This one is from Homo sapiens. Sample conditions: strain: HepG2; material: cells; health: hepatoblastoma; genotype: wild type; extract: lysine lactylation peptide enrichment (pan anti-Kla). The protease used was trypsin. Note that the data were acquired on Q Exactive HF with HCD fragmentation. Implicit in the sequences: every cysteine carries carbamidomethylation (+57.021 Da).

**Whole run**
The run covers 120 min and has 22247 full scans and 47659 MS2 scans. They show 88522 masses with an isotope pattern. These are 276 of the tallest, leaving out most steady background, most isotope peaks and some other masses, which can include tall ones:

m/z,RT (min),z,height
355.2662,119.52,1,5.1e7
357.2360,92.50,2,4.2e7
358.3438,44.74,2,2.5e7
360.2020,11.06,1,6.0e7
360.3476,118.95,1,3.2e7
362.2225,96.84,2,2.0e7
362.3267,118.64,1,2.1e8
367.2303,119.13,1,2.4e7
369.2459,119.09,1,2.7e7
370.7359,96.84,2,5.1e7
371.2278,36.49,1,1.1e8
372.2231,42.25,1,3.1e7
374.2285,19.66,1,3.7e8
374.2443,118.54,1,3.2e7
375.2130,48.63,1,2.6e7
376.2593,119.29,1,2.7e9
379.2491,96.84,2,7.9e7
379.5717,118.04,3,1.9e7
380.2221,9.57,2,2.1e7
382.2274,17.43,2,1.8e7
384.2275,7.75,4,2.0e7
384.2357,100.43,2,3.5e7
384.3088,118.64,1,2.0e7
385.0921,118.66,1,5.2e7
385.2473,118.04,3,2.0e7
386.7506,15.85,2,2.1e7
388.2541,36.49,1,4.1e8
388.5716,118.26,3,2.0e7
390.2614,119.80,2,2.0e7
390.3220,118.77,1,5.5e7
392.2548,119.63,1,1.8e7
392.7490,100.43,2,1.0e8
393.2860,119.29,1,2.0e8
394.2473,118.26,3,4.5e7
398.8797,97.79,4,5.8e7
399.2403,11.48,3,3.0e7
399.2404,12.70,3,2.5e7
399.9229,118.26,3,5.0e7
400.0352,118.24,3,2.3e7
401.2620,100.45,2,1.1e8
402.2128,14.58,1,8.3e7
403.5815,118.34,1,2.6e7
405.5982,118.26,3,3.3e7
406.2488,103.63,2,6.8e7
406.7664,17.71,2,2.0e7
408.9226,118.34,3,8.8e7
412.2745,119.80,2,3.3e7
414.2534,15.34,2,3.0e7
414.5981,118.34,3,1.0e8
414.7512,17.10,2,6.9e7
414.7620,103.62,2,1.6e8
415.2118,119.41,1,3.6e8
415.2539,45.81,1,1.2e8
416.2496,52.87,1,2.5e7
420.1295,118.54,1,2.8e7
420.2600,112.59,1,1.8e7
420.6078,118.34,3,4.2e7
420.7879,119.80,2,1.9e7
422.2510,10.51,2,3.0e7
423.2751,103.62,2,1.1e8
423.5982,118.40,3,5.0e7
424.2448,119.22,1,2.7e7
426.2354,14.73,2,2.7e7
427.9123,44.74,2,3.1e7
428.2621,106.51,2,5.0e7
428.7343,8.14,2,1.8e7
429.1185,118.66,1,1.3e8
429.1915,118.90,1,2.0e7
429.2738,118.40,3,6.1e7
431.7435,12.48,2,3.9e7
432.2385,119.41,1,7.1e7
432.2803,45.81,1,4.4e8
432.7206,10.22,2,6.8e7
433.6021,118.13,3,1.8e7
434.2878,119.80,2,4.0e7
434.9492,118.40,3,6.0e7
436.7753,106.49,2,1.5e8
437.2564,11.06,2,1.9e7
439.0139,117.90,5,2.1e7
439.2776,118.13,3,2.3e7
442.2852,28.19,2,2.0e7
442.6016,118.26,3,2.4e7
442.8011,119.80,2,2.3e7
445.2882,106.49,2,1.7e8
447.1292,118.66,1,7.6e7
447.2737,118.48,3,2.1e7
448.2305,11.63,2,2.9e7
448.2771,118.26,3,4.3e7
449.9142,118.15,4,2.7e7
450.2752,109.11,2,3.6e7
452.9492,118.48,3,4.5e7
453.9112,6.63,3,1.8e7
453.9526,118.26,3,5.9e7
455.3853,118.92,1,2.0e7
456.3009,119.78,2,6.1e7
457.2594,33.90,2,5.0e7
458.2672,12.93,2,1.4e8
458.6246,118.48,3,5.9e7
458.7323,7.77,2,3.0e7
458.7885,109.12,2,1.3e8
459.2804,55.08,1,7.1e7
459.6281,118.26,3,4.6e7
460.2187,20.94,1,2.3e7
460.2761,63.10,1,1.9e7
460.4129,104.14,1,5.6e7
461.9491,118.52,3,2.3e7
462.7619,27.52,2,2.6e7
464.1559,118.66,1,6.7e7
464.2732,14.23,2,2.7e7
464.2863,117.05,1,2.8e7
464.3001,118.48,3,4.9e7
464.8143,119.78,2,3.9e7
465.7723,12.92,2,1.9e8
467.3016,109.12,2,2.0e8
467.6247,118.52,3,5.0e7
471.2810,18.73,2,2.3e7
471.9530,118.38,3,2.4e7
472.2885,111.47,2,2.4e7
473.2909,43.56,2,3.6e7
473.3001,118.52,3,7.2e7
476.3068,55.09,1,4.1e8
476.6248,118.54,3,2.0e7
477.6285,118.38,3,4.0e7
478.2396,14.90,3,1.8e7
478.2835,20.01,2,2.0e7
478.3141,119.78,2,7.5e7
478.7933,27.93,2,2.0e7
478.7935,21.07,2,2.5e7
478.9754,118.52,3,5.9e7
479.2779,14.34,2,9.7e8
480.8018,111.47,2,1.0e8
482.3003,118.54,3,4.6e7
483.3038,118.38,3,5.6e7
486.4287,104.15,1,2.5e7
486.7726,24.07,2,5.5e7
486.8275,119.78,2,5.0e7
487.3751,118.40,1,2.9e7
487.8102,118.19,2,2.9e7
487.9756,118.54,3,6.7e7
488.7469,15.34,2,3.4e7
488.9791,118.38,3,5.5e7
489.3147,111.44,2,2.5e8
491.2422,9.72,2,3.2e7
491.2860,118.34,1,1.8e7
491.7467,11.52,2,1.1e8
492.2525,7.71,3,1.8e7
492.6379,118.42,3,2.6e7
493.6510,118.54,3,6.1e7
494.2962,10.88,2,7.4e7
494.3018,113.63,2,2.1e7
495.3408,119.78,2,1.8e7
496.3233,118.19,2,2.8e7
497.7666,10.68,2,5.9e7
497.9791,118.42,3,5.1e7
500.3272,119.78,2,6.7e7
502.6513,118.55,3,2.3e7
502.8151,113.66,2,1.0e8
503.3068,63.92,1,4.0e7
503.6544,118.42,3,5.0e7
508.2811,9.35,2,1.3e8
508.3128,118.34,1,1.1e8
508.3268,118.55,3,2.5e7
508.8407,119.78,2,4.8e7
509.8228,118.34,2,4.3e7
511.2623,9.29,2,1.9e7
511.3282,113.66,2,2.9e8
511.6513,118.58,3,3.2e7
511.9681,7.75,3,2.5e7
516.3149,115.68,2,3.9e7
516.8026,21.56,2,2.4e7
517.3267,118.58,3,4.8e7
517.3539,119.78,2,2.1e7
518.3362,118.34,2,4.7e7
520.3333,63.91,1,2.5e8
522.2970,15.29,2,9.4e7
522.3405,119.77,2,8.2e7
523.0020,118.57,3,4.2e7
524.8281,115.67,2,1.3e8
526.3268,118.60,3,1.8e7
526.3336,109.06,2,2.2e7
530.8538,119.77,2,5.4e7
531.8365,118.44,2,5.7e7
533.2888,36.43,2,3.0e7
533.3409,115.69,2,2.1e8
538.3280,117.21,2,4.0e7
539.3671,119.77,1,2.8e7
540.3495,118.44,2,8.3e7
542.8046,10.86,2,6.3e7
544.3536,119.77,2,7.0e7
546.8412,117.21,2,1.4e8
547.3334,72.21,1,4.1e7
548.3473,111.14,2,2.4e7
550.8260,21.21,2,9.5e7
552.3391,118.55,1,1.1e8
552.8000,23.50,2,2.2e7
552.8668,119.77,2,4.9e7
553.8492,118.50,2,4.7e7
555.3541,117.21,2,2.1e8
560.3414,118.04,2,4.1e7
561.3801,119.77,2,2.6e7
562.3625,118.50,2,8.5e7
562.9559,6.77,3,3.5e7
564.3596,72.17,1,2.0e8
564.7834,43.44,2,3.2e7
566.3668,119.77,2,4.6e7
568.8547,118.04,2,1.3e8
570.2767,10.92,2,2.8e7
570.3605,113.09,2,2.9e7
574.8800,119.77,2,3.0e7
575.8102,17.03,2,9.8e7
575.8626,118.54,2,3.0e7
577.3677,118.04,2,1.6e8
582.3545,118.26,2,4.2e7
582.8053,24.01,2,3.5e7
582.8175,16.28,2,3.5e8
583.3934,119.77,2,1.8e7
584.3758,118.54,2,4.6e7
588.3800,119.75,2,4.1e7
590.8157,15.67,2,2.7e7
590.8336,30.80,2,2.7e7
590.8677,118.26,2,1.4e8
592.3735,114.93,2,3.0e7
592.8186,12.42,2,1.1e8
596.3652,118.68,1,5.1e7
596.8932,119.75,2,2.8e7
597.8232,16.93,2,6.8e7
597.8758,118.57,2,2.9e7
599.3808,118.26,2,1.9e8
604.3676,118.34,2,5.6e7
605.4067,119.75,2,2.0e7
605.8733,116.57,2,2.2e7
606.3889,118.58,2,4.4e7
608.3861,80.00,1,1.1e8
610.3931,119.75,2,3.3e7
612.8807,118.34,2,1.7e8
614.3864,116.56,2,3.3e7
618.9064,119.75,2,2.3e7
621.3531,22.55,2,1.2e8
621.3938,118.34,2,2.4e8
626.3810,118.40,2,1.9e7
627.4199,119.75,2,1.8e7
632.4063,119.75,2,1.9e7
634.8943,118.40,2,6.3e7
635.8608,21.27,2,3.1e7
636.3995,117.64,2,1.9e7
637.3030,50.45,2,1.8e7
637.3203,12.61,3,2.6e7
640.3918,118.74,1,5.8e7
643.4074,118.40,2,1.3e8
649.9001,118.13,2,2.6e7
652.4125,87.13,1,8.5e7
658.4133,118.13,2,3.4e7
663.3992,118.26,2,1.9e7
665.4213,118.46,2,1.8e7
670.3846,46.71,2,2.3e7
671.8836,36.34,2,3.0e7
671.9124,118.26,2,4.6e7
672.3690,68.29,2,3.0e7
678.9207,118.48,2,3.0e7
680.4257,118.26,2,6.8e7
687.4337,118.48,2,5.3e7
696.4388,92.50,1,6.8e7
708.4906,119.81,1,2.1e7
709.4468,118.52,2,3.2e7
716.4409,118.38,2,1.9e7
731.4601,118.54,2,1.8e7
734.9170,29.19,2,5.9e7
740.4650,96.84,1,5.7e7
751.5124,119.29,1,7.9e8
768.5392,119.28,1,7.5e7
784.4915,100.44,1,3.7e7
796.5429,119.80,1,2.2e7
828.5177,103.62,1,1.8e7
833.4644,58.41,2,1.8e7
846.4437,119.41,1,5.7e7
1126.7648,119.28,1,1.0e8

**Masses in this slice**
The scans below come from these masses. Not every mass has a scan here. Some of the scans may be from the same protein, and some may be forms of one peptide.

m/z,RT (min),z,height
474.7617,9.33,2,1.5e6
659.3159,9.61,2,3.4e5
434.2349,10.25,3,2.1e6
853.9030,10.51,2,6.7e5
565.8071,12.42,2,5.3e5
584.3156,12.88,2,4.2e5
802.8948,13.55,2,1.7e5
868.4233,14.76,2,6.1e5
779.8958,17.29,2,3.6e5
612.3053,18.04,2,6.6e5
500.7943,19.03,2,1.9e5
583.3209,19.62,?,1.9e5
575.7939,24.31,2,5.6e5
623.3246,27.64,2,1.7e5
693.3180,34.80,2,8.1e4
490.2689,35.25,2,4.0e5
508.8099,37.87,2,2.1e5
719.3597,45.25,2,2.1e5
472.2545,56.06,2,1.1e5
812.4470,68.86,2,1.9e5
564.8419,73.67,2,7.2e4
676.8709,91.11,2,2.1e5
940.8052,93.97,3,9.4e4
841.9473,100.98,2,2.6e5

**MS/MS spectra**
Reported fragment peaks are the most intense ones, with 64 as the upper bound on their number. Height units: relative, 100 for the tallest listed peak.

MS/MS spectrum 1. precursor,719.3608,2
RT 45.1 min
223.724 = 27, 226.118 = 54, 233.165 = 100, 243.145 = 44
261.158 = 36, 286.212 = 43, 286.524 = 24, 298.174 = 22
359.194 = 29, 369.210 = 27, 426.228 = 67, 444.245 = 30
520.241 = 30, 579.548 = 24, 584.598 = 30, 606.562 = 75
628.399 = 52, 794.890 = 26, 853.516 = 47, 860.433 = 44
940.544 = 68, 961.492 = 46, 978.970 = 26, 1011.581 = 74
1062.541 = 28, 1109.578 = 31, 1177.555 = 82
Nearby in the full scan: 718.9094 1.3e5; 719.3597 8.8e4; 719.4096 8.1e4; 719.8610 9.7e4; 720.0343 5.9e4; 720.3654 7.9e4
Assignment: FIDTTSK(+72.02)FGHGR (prob. 40%)
Source protein: Large ribosomal subunit protein uL3 (RPL3, P39023) (or a close relative), if the peptide is right
Peak labels: 233.165 is a(2) | 243.145 is b(2)-H2O | 261.158 is b(2) | 426.228 is y(4) | 860.433 is y(7) | 961.492 is y(8) | 1062.541 is y(9) | 1177.555 is y(10)

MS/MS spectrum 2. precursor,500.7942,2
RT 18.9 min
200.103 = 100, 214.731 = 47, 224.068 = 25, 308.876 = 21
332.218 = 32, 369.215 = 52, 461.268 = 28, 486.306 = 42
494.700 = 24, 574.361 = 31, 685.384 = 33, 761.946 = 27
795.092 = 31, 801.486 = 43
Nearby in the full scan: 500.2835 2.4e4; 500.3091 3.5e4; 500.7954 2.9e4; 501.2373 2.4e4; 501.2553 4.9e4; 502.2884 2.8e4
Assignment: AQVQLNK(+72.02)K (prob. 40%)
Source protein: DNA topoisomerase 2-alpha (TOP2A, P11388), if the peptide is right
Peak labels: 200.103 is b(2) | 461.268 is y(3) | 574.361 is y(4) | 685.384 is y(5)-NH3 | 801.486 is y(6)

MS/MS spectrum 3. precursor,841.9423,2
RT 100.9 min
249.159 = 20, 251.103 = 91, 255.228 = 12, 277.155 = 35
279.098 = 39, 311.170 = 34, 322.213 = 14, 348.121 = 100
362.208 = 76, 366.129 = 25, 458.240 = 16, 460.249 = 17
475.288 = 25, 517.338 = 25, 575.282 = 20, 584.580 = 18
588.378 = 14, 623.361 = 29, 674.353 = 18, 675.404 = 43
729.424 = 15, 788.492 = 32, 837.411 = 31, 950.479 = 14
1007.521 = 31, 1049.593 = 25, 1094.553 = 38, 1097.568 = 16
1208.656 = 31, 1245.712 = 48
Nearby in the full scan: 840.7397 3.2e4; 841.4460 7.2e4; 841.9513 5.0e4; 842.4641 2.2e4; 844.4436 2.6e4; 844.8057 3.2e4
Assignment: DYSAPVNFISAGLK(+72.02)K isolated at M+1 (prob. 35%)
Source protein: Tuftelin-interacting protein 11 (TFIP11, Q9UBB9), if the peptide is right
Peak labels: 251.103 is a(2) | 279.098 is b(2) | 311.170 is internal PVN | 348.121 is b(3)-H2O | 366.129 is b(3) | 458.240 is internal PVNF | 517.338 is y(4) | 588.378 is y(5) | 623.361 is y(11)++ | 675.404 is y(6) | 788.492 is y(7) | 1049.593 is y(9) | 1245.712 is y(11)

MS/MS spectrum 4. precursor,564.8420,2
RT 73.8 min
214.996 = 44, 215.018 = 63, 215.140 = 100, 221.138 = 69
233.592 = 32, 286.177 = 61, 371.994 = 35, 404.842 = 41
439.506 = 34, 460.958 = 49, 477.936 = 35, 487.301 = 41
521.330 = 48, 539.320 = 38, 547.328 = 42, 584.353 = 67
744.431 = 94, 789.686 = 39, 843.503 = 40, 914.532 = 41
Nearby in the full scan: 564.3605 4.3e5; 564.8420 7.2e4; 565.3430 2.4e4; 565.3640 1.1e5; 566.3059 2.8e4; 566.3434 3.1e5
Assignment: TLAVSGLGVVGR (prob. 90%)
Source protein: DNA topoisomerase 2-alpha (TOP2A, P11388)
Peak labels: 215.140 is b(2) | 286.177 is b(3) | 487.301 is y(5) | 744.431 is y(8) | 843.503 is y(9) | 914.532 is y(10)

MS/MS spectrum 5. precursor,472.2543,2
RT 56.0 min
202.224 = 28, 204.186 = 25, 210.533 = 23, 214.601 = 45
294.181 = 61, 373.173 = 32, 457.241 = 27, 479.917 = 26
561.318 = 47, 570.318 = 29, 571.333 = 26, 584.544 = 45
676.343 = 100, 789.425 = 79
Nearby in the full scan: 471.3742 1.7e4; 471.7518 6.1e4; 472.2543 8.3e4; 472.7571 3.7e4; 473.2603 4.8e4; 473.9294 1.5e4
Assignment: GPLDK(+72.02)WR (prob. 90%)
Source protein: Ribosomal protein uL16-like (RPL10L, Q96L21) (or a close relative)
Peak labels: 561.318 is y(3) | 676.343 is y(4) | 789.425 is y(5)

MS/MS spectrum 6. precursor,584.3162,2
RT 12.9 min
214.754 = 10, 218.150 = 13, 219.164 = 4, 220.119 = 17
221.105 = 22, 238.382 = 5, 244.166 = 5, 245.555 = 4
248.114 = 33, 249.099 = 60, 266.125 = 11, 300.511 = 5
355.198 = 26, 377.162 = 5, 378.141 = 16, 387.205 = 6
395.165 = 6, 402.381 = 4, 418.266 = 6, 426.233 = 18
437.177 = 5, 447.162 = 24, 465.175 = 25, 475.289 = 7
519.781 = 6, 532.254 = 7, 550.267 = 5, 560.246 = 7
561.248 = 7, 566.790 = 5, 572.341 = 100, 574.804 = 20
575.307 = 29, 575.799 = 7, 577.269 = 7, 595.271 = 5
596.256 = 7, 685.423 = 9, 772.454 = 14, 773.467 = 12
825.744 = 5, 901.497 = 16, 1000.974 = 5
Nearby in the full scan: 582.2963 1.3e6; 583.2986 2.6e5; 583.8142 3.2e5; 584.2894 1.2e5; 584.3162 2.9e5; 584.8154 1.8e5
Assignment: QHESIPGK(+72.02)AK isolated at M+1 (prob. 90%)
Source protein: Immortalization up-regulated protein (IMUP, Q9GZP8)
Peak labels: 218.150 is y(2) | 248.114 is b(2)-H2O | 249.099 is b(2)-NH3 | 266.125 is b(2) | 355.198 is internal PGK(+72.02) | 378.141 is b(3)-NH3 | 395.165 is b(3) | 418.266 is y(3) | 426.233 is internal PGK(+72.02)A | 465.175 is b(4)-NH3 | 475.289 is y(4) | 519.781 is y(9)++ | 572.341 is y(5) | 574.804 is precursor-H2O++ | 575.307 is precursor-H2O++ 13C | 577.269 is b(5)-H2O | 685.423 is y(6) | 772.454 is y(7) | 901.497 is y(8)

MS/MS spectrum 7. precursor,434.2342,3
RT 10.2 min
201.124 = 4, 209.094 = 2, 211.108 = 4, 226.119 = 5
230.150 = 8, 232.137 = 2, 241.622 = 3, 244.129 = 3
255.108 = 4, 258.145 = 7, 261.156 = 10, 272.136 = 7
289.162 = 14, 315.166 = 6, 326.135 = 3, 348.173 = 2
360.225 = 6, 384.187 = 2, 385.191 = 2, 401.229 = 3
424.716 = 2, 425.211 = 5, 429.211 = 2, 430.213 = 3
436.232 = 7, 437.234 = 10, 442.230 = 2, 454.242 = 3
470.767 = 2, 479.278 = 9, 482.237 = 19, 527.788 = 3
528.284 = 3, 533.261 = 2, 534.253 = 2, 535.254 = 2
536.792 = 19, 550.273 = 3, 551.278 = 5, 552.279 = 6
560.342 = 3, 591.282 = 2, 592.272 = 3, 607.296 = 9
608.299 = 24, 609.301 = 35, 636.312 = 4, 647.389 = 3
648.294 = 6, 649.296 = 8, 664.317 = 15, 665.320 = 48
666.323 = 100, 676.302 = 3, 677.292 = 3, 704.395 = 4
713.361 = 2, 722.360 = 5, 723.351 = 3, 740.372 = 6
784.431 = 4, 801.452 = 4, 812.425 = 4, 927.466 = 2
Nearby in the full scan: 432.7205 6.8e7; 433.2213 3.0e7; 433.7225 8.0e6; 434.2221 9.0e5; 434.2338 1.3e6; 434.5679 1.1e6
Assignment: EVDRPGSK(+72.02)VNK (prob. 75%)
Source protein: Large ribosomal subunit protein uL3 (RPL3, P39023), if the peptide is right
Peak labels: 201.124 is a(2) | 211.108 is b(2)-H2O | 241.622 is b(4)-H2O++ | 244.129 is y(2)-NH3 | 261.156 is y(2) | 326.135 is b(3)-H2O | 360.225 is y(3) | 401.229 is y(7)++ | 442.230 is internal PGSK(+72.02) | 470.767 is y(8)-NH3++ | 479.278 is y(8)++ | 482.237 is b(4)-H2O | 527.788 is y(9)-H2O++ | 528.284 is y(9)-NH3++ | 536.792 is y(9)++ | 560.342 is y(4) | 636.312 is b(6)-H2O | 704.395 is y(6) | 801.452 is y(7)

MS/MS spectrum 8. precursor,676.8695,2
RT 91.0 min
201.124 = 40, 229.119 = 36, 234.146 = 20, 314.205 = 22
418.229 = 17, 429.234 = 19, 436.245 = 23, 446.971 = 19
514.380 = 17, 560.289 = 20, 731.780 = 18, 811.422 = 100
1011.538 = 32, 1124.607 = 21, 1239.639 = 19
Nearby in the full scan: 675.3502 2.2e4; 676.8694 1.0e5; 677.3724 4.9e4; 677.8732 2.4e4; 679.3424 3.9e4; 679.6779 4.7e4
Assignment: IDLK(+72.02)FIDTTSK (prob. 75%)
Source protein: Large ribosomal subunit protein uL3 (RPL3, P39023), if the peptide is right
Peak labels: 201.124 is a(2) | 229.119 is b(2) | 234.146 is y(2) | 314.205 is a(3) | 418.229 is y(4)-H2O | 429.234 is internal DLK(+72.02) | 436.245 is y(4) | 811.422 is y(7) | 1011.538 is y(8) | 1239.639 is y(10)

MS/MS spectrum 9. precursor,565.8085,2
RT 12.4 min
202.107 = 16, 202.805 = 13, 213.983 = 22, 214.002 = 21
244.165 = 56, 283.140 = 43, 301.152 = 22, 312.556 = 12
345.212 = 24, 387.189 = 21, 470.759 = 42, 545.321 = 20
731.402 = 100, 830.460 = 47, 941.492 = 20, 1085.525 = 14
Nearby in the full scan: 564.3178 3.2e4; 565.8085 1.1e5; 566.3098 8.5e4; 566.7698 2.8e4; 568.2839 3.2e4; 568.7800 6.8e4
Assignment: ATQVGEK(+72.02)TPK (prob. 90%)
Source protein: Vasodilator-stimulated phosphoprotein (VASP, P50552)
Peak labels: 244.165 is y(2) | 283.140 is b(3)-H2O | 301.152 is b(3) | 345.212 is y(3) | 387.189 is internal GEK(+72.02) | 470.759 is y(8)-H2O++ | 545.321 is y(4) | 731.402 is y(6) | 830.460 is y(7) | 941.492 is y(8)-NH3

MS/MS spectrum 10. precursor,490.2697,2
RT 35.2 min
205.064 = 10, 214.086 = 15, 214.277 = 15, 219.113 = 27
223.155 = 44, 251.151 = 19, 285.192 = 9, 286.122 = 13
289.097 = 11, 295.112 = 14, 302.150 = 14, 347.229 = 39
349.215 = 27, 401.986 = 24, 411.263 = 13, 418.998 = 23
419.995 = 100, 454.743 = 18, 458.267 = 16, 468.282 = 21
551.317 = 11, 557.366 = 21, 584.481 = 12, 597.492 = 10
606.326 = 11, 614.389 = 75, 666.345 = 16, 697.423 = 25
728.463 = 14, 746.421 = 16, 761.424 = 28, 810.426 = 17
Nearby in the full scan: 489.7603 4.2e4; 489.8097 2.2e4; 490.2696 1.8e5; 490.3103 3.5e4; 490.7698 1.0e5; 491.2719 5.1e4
Assignment: AFM(+15.99)GPLK(+72.02)K (prob. 75%) / AFM(+15.99)GPLKK(+72.02) (prob. 15%)
Source protein: Large ribosomal subunit protein uL3 (RPL3, P39023)
Peak labels (best match): 219.113 is b(2) | 302.150 is b(3)-CH4SO | 347.229 is y(2) | 411.263 is internal PLK(+72.02) | 458.267 is precursor-CH4SO++ | 468.282 is internal GPLK(+72.02) | 557.366 is y(4) | 614.389 is y(5) | 697.423 is y(6)-CH4SO | 761.424 is y(6)

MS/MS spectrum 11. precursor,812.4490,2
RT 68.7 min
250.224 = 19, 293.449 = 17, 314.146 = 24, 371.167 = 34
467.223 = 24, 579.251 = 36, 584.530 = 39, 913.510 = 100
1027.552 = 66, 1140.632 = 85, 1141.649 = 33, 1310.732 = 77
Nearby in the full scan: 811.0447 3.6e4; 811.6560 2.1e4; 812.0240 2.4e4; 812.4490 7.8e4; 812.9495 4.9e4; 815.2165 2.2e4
Assignment: NAQGIINPIEAK(+72.02)QR (prob. 35%)
Source protein: Tuftelin-interacting protein 11 (TFIP11, Q9UBB9), if the peptide is right
Peak labels: 314.146 is b(3) | 371.167 is b(4) | 467.223 is b(5)-NH3 | 913.510 is y(7) | 1027.552 is y(8) | 1140.632 is y(9) | 1310.732 is y(11)

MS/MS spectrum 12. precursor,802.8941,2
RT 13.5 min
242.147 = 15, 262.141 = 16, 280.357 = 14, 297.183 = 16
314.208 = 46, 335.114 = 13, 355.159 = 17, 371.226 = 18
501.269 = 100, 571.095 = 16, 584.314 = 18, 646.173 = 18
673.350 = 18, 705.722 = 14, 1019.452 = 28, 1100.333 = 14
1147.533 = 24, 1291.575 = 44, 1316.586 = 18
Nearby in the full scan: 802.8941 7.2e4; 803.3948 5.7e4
Assignment: LK(+72.02)GSGASSGDTAPAADK (prob. 40%)
Source protein: Alpha-1,2-mannosyltransferase ALG9 (ALG9, Q9H6U8), if the peptide is right
Peak labels: 262.141 is y(2) | 297.183 is b(2)-NH3 | 314.208 is b(2) | 355.159 is internal PAAD | 371.226 is b(3) | 501.269 is y(5) | 673.350 is b(7) | 1019.452 is y(11) | 1147.533 is y(13) | 1291.575 is y(15)

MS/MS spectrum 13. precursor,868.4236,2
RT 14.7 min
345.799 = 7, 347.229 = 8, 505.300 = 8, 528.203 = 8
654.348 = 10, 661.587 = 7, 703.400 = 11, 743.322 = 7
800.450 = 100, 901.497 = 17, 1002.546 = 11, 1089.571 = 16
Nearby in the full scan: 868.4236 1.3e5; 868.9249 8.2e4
Assignment: SATDGNTSTTPPTSAK(+72.02)K (prob. 40%)
Source protein: Cullin-4B (CUL4B, Q13620), if the peptide is right
Peak labels: 347.229 is y(2) | 505.300 is y(4) | 528.203 is b(6)-H2O | 654.348 is internal PPTSAK(+72.02) | 703.400 is y(6) | 800.450 is y(7) | 901.497 is y(8) | 1002.546 is y(9) | 1089.571 is y(10)

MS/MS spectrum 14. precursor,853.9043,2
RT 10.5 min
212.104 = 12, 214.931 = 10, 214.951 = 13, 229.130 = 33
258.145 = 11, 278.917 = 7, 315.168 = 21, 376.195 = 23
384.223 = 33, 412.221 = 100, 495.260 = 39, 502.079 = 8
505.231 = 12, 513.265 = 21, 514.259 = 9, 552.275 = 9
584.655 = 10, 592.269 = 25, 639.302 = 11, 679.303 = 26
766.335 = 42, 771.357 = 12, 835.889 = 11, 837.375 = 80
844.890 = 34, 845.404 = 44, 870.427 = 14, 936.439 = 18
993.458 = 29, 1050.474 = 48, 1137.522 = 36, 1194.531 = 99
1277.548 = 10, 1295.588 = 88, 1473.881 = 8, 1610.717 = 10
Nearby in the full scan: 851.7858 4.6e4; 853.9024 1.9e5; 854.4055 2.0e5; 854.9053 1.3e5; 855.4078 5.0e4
Assignment: PGGK(+72.02)TGSGGVASSSESNR (prob. 90%)
Source protein: Splicing factor 3A subunit 2 (SF3A2, Q15428)
Peak labels: 212.104 is b(3) | 258.145 is internal GK(+72.02) | 315.168 is internal GGK(+72.02) | 376.195 is y(3) | 384.223 is a(4) | 412.221 is b(4) | 495.260 is b(5)-H2O | 505.231 is y(4) | 513.265 is b(5) | 552.275 is b(6)-H2O | 592.269 is y(5) | 639.302 is b(7)-H2O | 679.303 is y(6) | 766.335 is y(7) | 771.357 is b(9) | 837.375 is y(8) | 844.890 is precursor-H2O++ | 845.404 is precursor-NH3++ | 870.427 is b(10) | 936.439 is y(9) | 993.458 is y(10) | 1050.474 is y(11) | 1137.522 is y(12) | 1194.531 is y(13) | 1277.548 is y(14)-H2O | 1295.588 is y(14)

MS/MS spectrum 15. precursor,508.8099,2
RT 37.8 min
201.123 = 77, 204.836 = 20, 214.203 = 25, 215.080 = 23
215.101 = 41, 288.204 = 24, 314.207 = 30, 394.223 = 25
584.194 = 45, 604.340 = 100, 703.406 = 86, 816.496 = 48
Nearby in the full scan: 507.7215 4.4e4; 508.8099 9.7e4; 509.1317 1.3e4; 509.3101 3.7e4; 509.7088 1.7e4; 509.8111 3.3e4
Assignment: SLLVQTK(+72.02)R (prob. 40%)
Source protein: Large ribosomal subunit protein uL3 (RPL3, P39023), if the peptide is right
Peak labels: 201.123 is b(2) | 314.207 is b(3) | 604.340 is y(4) | 703.406 is y(5) | 816.496 is y(6)

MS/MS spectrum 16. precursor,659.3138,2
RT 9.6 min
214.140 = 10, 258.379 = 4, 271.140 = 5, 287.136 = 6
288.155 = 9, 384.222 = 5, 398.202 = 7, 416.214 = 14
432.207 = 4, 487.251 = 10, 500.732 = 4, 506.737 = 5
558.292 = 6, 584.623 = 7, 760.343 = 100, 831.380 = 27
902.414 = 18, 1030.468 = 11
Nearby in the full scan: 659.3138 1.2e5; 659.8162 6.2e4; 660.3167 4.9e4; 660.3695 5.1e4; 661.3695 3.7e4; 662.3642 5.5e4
Assignment: K(+72.02)SQAAPGSSPCR (prob. 40%)
Source protein: Actin filament-associated protein 1 (AFAP1, Q8N556), if the peptide is right
Peak labels: 271.140 is internal QAA | 287.136 is internal SQA | 288.155 is b(2) | 398.202 is b(3)-H2O | 416.214 is b(3) | 432.207 is y(3) | 487.251 is b(4) | 506.737 is y(10)-H2O++ | 558.292 is b(5) | 760.343 is y(7) | 831.380 is y(8) | 902.414 is y(9) | 1030.468 is y(10)

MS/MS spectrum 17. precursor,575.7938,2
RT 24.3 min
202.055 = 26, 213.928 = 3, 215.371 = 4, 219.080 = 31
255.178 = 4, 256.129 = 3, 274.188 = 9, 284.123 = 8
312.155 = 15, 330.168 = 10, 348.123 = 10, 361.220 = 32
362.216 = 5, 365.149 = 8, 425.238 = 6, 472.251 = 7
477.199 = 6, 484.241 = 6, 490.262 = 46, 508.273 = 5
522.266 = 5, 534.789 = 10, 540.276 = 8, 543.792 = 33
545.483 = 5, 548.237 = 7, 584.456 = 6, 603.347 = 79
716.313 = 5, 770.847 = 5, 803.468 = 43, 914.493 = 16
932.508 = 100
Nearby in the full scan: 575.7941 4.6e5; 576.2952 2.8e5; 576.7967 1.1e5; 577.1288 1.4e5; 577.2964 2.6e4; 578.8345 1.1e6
Assignment: AM(+15.99)EK(+72.02)LESVR (prob. 90%)
Source protein: Structural maintenance of chromosomes protein 1A (SMC1A, Q14683)
Peak labels: 219.080 is b(2) | 274.188 is y(2) | 284.123 is b(3)-CH4SO | 312.155 is internal EK(+72.02)-H2O | 330.168 is internal EK(+72.02) | 348.123 is b(3) | 361.220 is y(3) | 472.251 is y(4)-H2O | 477.199 is internal M(+15.99)EK(+72.02) | 484.241 is b(4)-CH4SO | 490.262 is y(4) | 508.273 is y(8)-CH4SO++ | 540.276 is y(8)++ | 543.792 is precursor-CH4SO++ | 548.237 is b(4) | 603.347 is y(5) | 803.468 is y(6) | 914.493 is y(7)-H2O | 932.508 is y(7)

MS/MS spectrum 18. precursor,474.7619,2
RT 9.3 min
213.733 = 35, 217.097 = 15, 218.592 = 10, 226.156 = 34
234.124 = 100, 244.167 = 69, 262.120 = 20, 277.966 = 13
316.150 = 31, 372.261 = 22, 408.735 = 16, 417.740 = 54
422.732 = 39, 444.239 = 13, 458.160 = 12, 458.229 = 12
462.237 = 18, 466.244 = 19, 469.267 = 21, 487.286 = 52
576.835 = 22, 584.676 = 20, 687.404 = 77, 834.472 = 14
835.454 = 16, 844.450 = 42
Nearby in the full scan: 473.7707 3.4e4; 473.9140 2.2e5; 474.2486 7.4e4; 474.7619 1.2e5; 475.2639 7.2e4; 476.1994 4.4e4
Assignment: NFK(+72.02)DKPK (prob. 90%)
Source protein: Cullin-4B (CUL4B, Q13620)
Peak labels: 226.156 is y(2)-H2O | 234.124 is a(2) | 244.167 is y(2) | 262.120 is b(2) | 316.150 is internal K(+72.02)D | 372.261 is y(3) | 408.735 is y(6)-H2O++ | 417.740 is y(6)++ | 462.237 is b(3) | 466.244 is precursor-NH3++ | 487.286 is y(4) | 687.404 is y(5) | 834.472 is y(6)

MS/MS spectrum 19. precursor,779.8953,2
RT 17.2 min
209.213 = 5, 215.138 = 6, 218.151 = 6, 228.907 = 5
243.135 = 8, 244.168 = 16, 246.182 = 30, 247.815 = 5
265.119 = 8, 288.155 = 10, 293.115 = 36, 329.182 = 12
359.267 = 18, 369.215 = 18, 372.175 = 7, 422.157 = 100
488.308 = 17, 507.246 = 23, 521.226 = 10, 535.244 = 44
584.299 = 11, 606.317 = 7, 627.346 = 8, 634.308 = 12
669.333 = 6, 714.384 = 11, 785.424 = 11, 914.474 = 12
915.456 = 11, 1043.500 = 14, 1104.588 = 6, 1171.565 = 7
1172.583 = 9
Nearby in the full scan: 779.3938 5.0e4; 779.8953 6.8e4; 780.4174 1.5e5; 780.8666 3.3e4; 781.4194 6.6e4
Assignment: VSK(+72.02)QEEASGGPTAPK isolated at M+1 (prob. 90%)
Source protein: Vasodilator-stimulated phosphoprotein (VASP, P50552)
Peak labels: 244.168 is y(2) | 369.215 is b(3)-H2O | 627.346 is y(7) | 714.384 is y(8) | 785.424 is y(9) | 914.474 is y(10) | 1043.500 is y(11) | 1171.565 is y(12)

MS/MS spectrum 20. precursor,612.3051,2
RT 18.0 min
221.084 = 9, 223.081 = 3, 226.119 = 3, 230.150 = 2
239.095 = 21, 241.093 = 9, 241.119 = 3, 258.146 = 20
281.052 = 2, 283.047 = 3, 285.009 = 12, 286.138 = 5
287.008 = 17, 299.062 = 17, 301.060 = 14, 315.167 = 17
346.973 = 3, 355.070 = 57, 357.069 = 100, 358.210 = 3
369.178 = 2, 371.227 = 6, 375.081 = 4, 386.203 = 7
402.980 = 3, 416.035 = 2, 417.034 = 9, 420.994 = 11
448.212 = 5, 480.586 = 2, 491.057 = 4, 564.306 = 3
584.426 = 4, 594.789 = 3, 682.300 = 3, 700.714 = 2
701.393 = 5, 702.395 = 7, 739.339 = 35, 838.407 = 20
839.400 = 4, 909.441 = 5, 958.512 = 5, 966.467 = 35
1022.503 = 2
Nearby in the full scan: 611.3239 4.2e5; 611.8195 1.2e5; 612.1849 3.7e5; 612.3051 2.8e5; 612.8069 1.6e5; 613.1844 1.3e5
Assignment: GK(+72.02)GAVGAYGSER (prob. 40%)
Source protein: Tuftelin-interacting protein 11 (TFIP11, Q9UBB9), if the peptide is right
Peak labels: 230.150 is a(2) | 241.119 is b(2)-NH3 | 258.146 is b(2) | 315.167 is b(3) | 358.210 is a(4) | 369.178 is b(4)-NH3 | 386.203 is b(4) | 448.212 is y(4) | 739.339 is y(7) | 838.407 is y(8) | 909.441 is y(9) | 966.467 is y(10)

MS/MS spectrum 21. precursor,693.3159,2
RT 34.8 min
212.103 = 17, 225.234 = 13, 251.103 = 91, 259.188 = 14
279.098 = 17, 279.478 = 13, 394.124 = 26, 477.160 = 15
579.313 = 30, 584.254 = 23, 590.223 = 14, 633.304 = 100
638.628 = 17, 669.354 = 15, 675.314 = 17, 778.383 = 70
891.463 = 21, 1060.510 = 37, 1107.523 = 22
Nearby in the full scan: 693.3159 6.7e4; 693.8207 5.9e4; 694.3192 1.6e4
Assignment: DYDTLSK(+72.02)CSPK (prob. 35%)
Source protein: BAR/IMD domain-containing adapter protein 2-like 1 (BAIAP2L1, Q9UHR4), if the peptide is right
Peak labels: 251.103 is a(2) | 279.098 is b(2) | 394.124 is b(3) | 477.160 is b(4)-H2O | 778.383 is y(6) | 891.463 is y(7) | 1107.523 is y(9)

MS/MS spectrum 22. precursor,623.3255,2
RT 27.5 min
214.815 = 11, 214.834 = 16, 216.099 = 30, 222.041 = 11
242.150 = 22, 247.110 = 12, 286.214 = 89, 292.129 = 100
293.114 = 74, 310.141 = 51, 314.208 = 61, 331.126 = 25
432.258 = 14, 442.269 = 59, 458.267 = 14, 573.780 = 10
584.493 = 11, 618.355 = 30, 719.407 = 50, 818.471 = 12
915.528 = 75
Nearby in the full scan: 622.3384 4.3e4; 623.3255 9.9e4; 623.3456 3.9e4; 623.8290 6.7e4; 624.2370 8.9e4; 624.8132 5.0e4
Assignment: SGADPVTSVGK(+72.02)R (prob. 85%)
Source protein: Transcription factor IIIB 90 kDa subunit (BRF1, Q92994)
Peak labels: 216.099 is b(3) | 331.126 is b(4) | 432.258 is y(3) | 458.267 is y(8)++ | 618.355 is y(5) | 719.407 is y(6) | 818.471 is y(7) | 915.528 is y(8)

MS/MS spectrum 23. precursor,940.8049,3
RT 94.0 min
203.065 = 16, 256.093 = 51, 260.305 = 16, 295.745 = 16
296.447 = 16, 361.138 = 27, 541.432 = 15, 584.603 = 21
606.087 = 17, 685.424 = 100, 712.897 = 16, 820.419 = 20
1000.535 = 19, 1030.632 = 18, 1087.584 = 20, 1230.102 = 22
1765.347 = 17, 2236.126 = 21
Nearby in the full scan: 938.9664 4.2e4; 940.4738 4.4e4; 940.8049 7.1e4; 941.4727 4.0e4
Assignment: DSASPSTSSFCLGVSVAASSHVPIQK(+72.02)K isolated at M+1 (prob. 35%)
Source protein: Cullin-4B (CUL4B, Q13620), if the peptide is right
Peak labels: 203.065 is b(2) | 256.093 is b(3)-H2O | 361.138 is b(4) | 685.424 is y(5) | 1000.535 is y(18)++ | 1087.584 is y(20)++

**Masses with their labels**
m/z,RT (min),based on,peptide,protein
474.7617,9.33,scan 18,NFK(+72.02)DKPK,CUL4B
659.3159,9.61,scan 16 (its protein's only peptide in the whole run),K(+72.02)SQAAPGSSPCR (only a guess),"AFAP1, if the peptide is right (rests on one peptide)"
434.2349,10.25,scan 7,EVDRPGSK(+72.02)VNK (uncertain),"RPL3, if the peptide is right"
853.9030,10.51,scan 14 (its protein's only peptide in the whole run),PGGK(+72.02)TGSGGVASSSESNR,SF3A2 (rests on one peptide)
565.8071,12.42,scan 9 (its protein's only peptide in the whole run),ATQVGEK(+72.02)TPK,VASP (rests on one peptide)
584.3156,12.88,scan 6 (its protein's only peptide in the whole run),QHESIPGK(+72.02)AK isolated at M+1,IMUP (rests on one peptide)
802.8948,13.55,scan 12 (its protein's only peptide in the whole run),LK(+72.02)GSGASSGDTAPAADK (only a guess),"ALG9, if the peptide is right (rests on one peptide)"
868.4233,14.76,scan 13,SATDGNTSTTPPTSAK(+72.02)K (only a guess),"CUL4B, if the peptide is right"
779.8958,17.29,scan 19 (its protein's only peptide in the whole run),VSK(+72.02)QEEASGGPTAPK isolated at M+1,VASP (rests on one peptide)
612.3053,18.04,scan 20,GK(+72.02)GAVGAYGSER (only a guess),"TFIP11, if the peptide is right"
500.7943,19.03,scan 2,AQVQLNK(+72.02)K (only a guess),"TOP2A, if the peptide is right"
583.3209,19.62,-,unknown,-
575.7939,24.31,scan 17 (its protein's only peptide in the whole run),AM(+15.99)EK(+72.02)LESVR,SMC1A (rests on one peptide)
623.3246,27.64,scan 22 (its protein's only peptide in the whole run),SGADPVTSVGK(+72.02)R,BRF1 (rests on one peptide)
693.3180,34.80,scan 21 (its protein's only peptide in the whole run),DYDTLSK(+72.02)CSPK (only a guess),"BAIAP2L1, if the peptide is right (rests on one peptide)"
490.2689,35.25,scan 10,AFM(+15.99)GPLK(+72.02)K (site uncertain),RPL3
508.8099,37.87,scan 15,SLLVQTK(+72.02)R (only a guess),"RPL3, if the peptide is right"
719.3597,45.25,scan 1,FIDTTSK(+72.02)FGHGR (only a guess),"RPL3 (or a close relative), if the peptide is right"
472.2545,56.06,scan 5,GPLDK(+72.02)WR,RPL10L (or a close relative)
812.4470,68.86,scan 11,NAQGIINPIEAK(+72.02)QR (only a guess),"TFIP11, if the peptide is right"
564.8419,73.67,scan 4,TLAVSGLGVVGR,TOP2A
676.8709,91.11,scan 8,IDLK(+72.02)FIDTTSK (uncertain),"RPL3, if the peptide is right"
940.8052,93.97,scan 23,DSASPSTSSFCLGVSVAASSHVPIQK(+72.02)K isolated at M+1 (only a guess),"CUL4B, if the peptide is right"
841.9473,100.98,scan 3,DYSAPVNFISAGLK(+72.02)K isolated at M+1 (only a guess),"TFIP11, if the peptide is right"

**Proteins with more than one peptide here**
- Scans 9 and 19: 2 peptides of Vasodilator-stimulated phosphoprotein (VASP, P50552). These scans cover residues 238-252 and 277-286 of its 380 residues.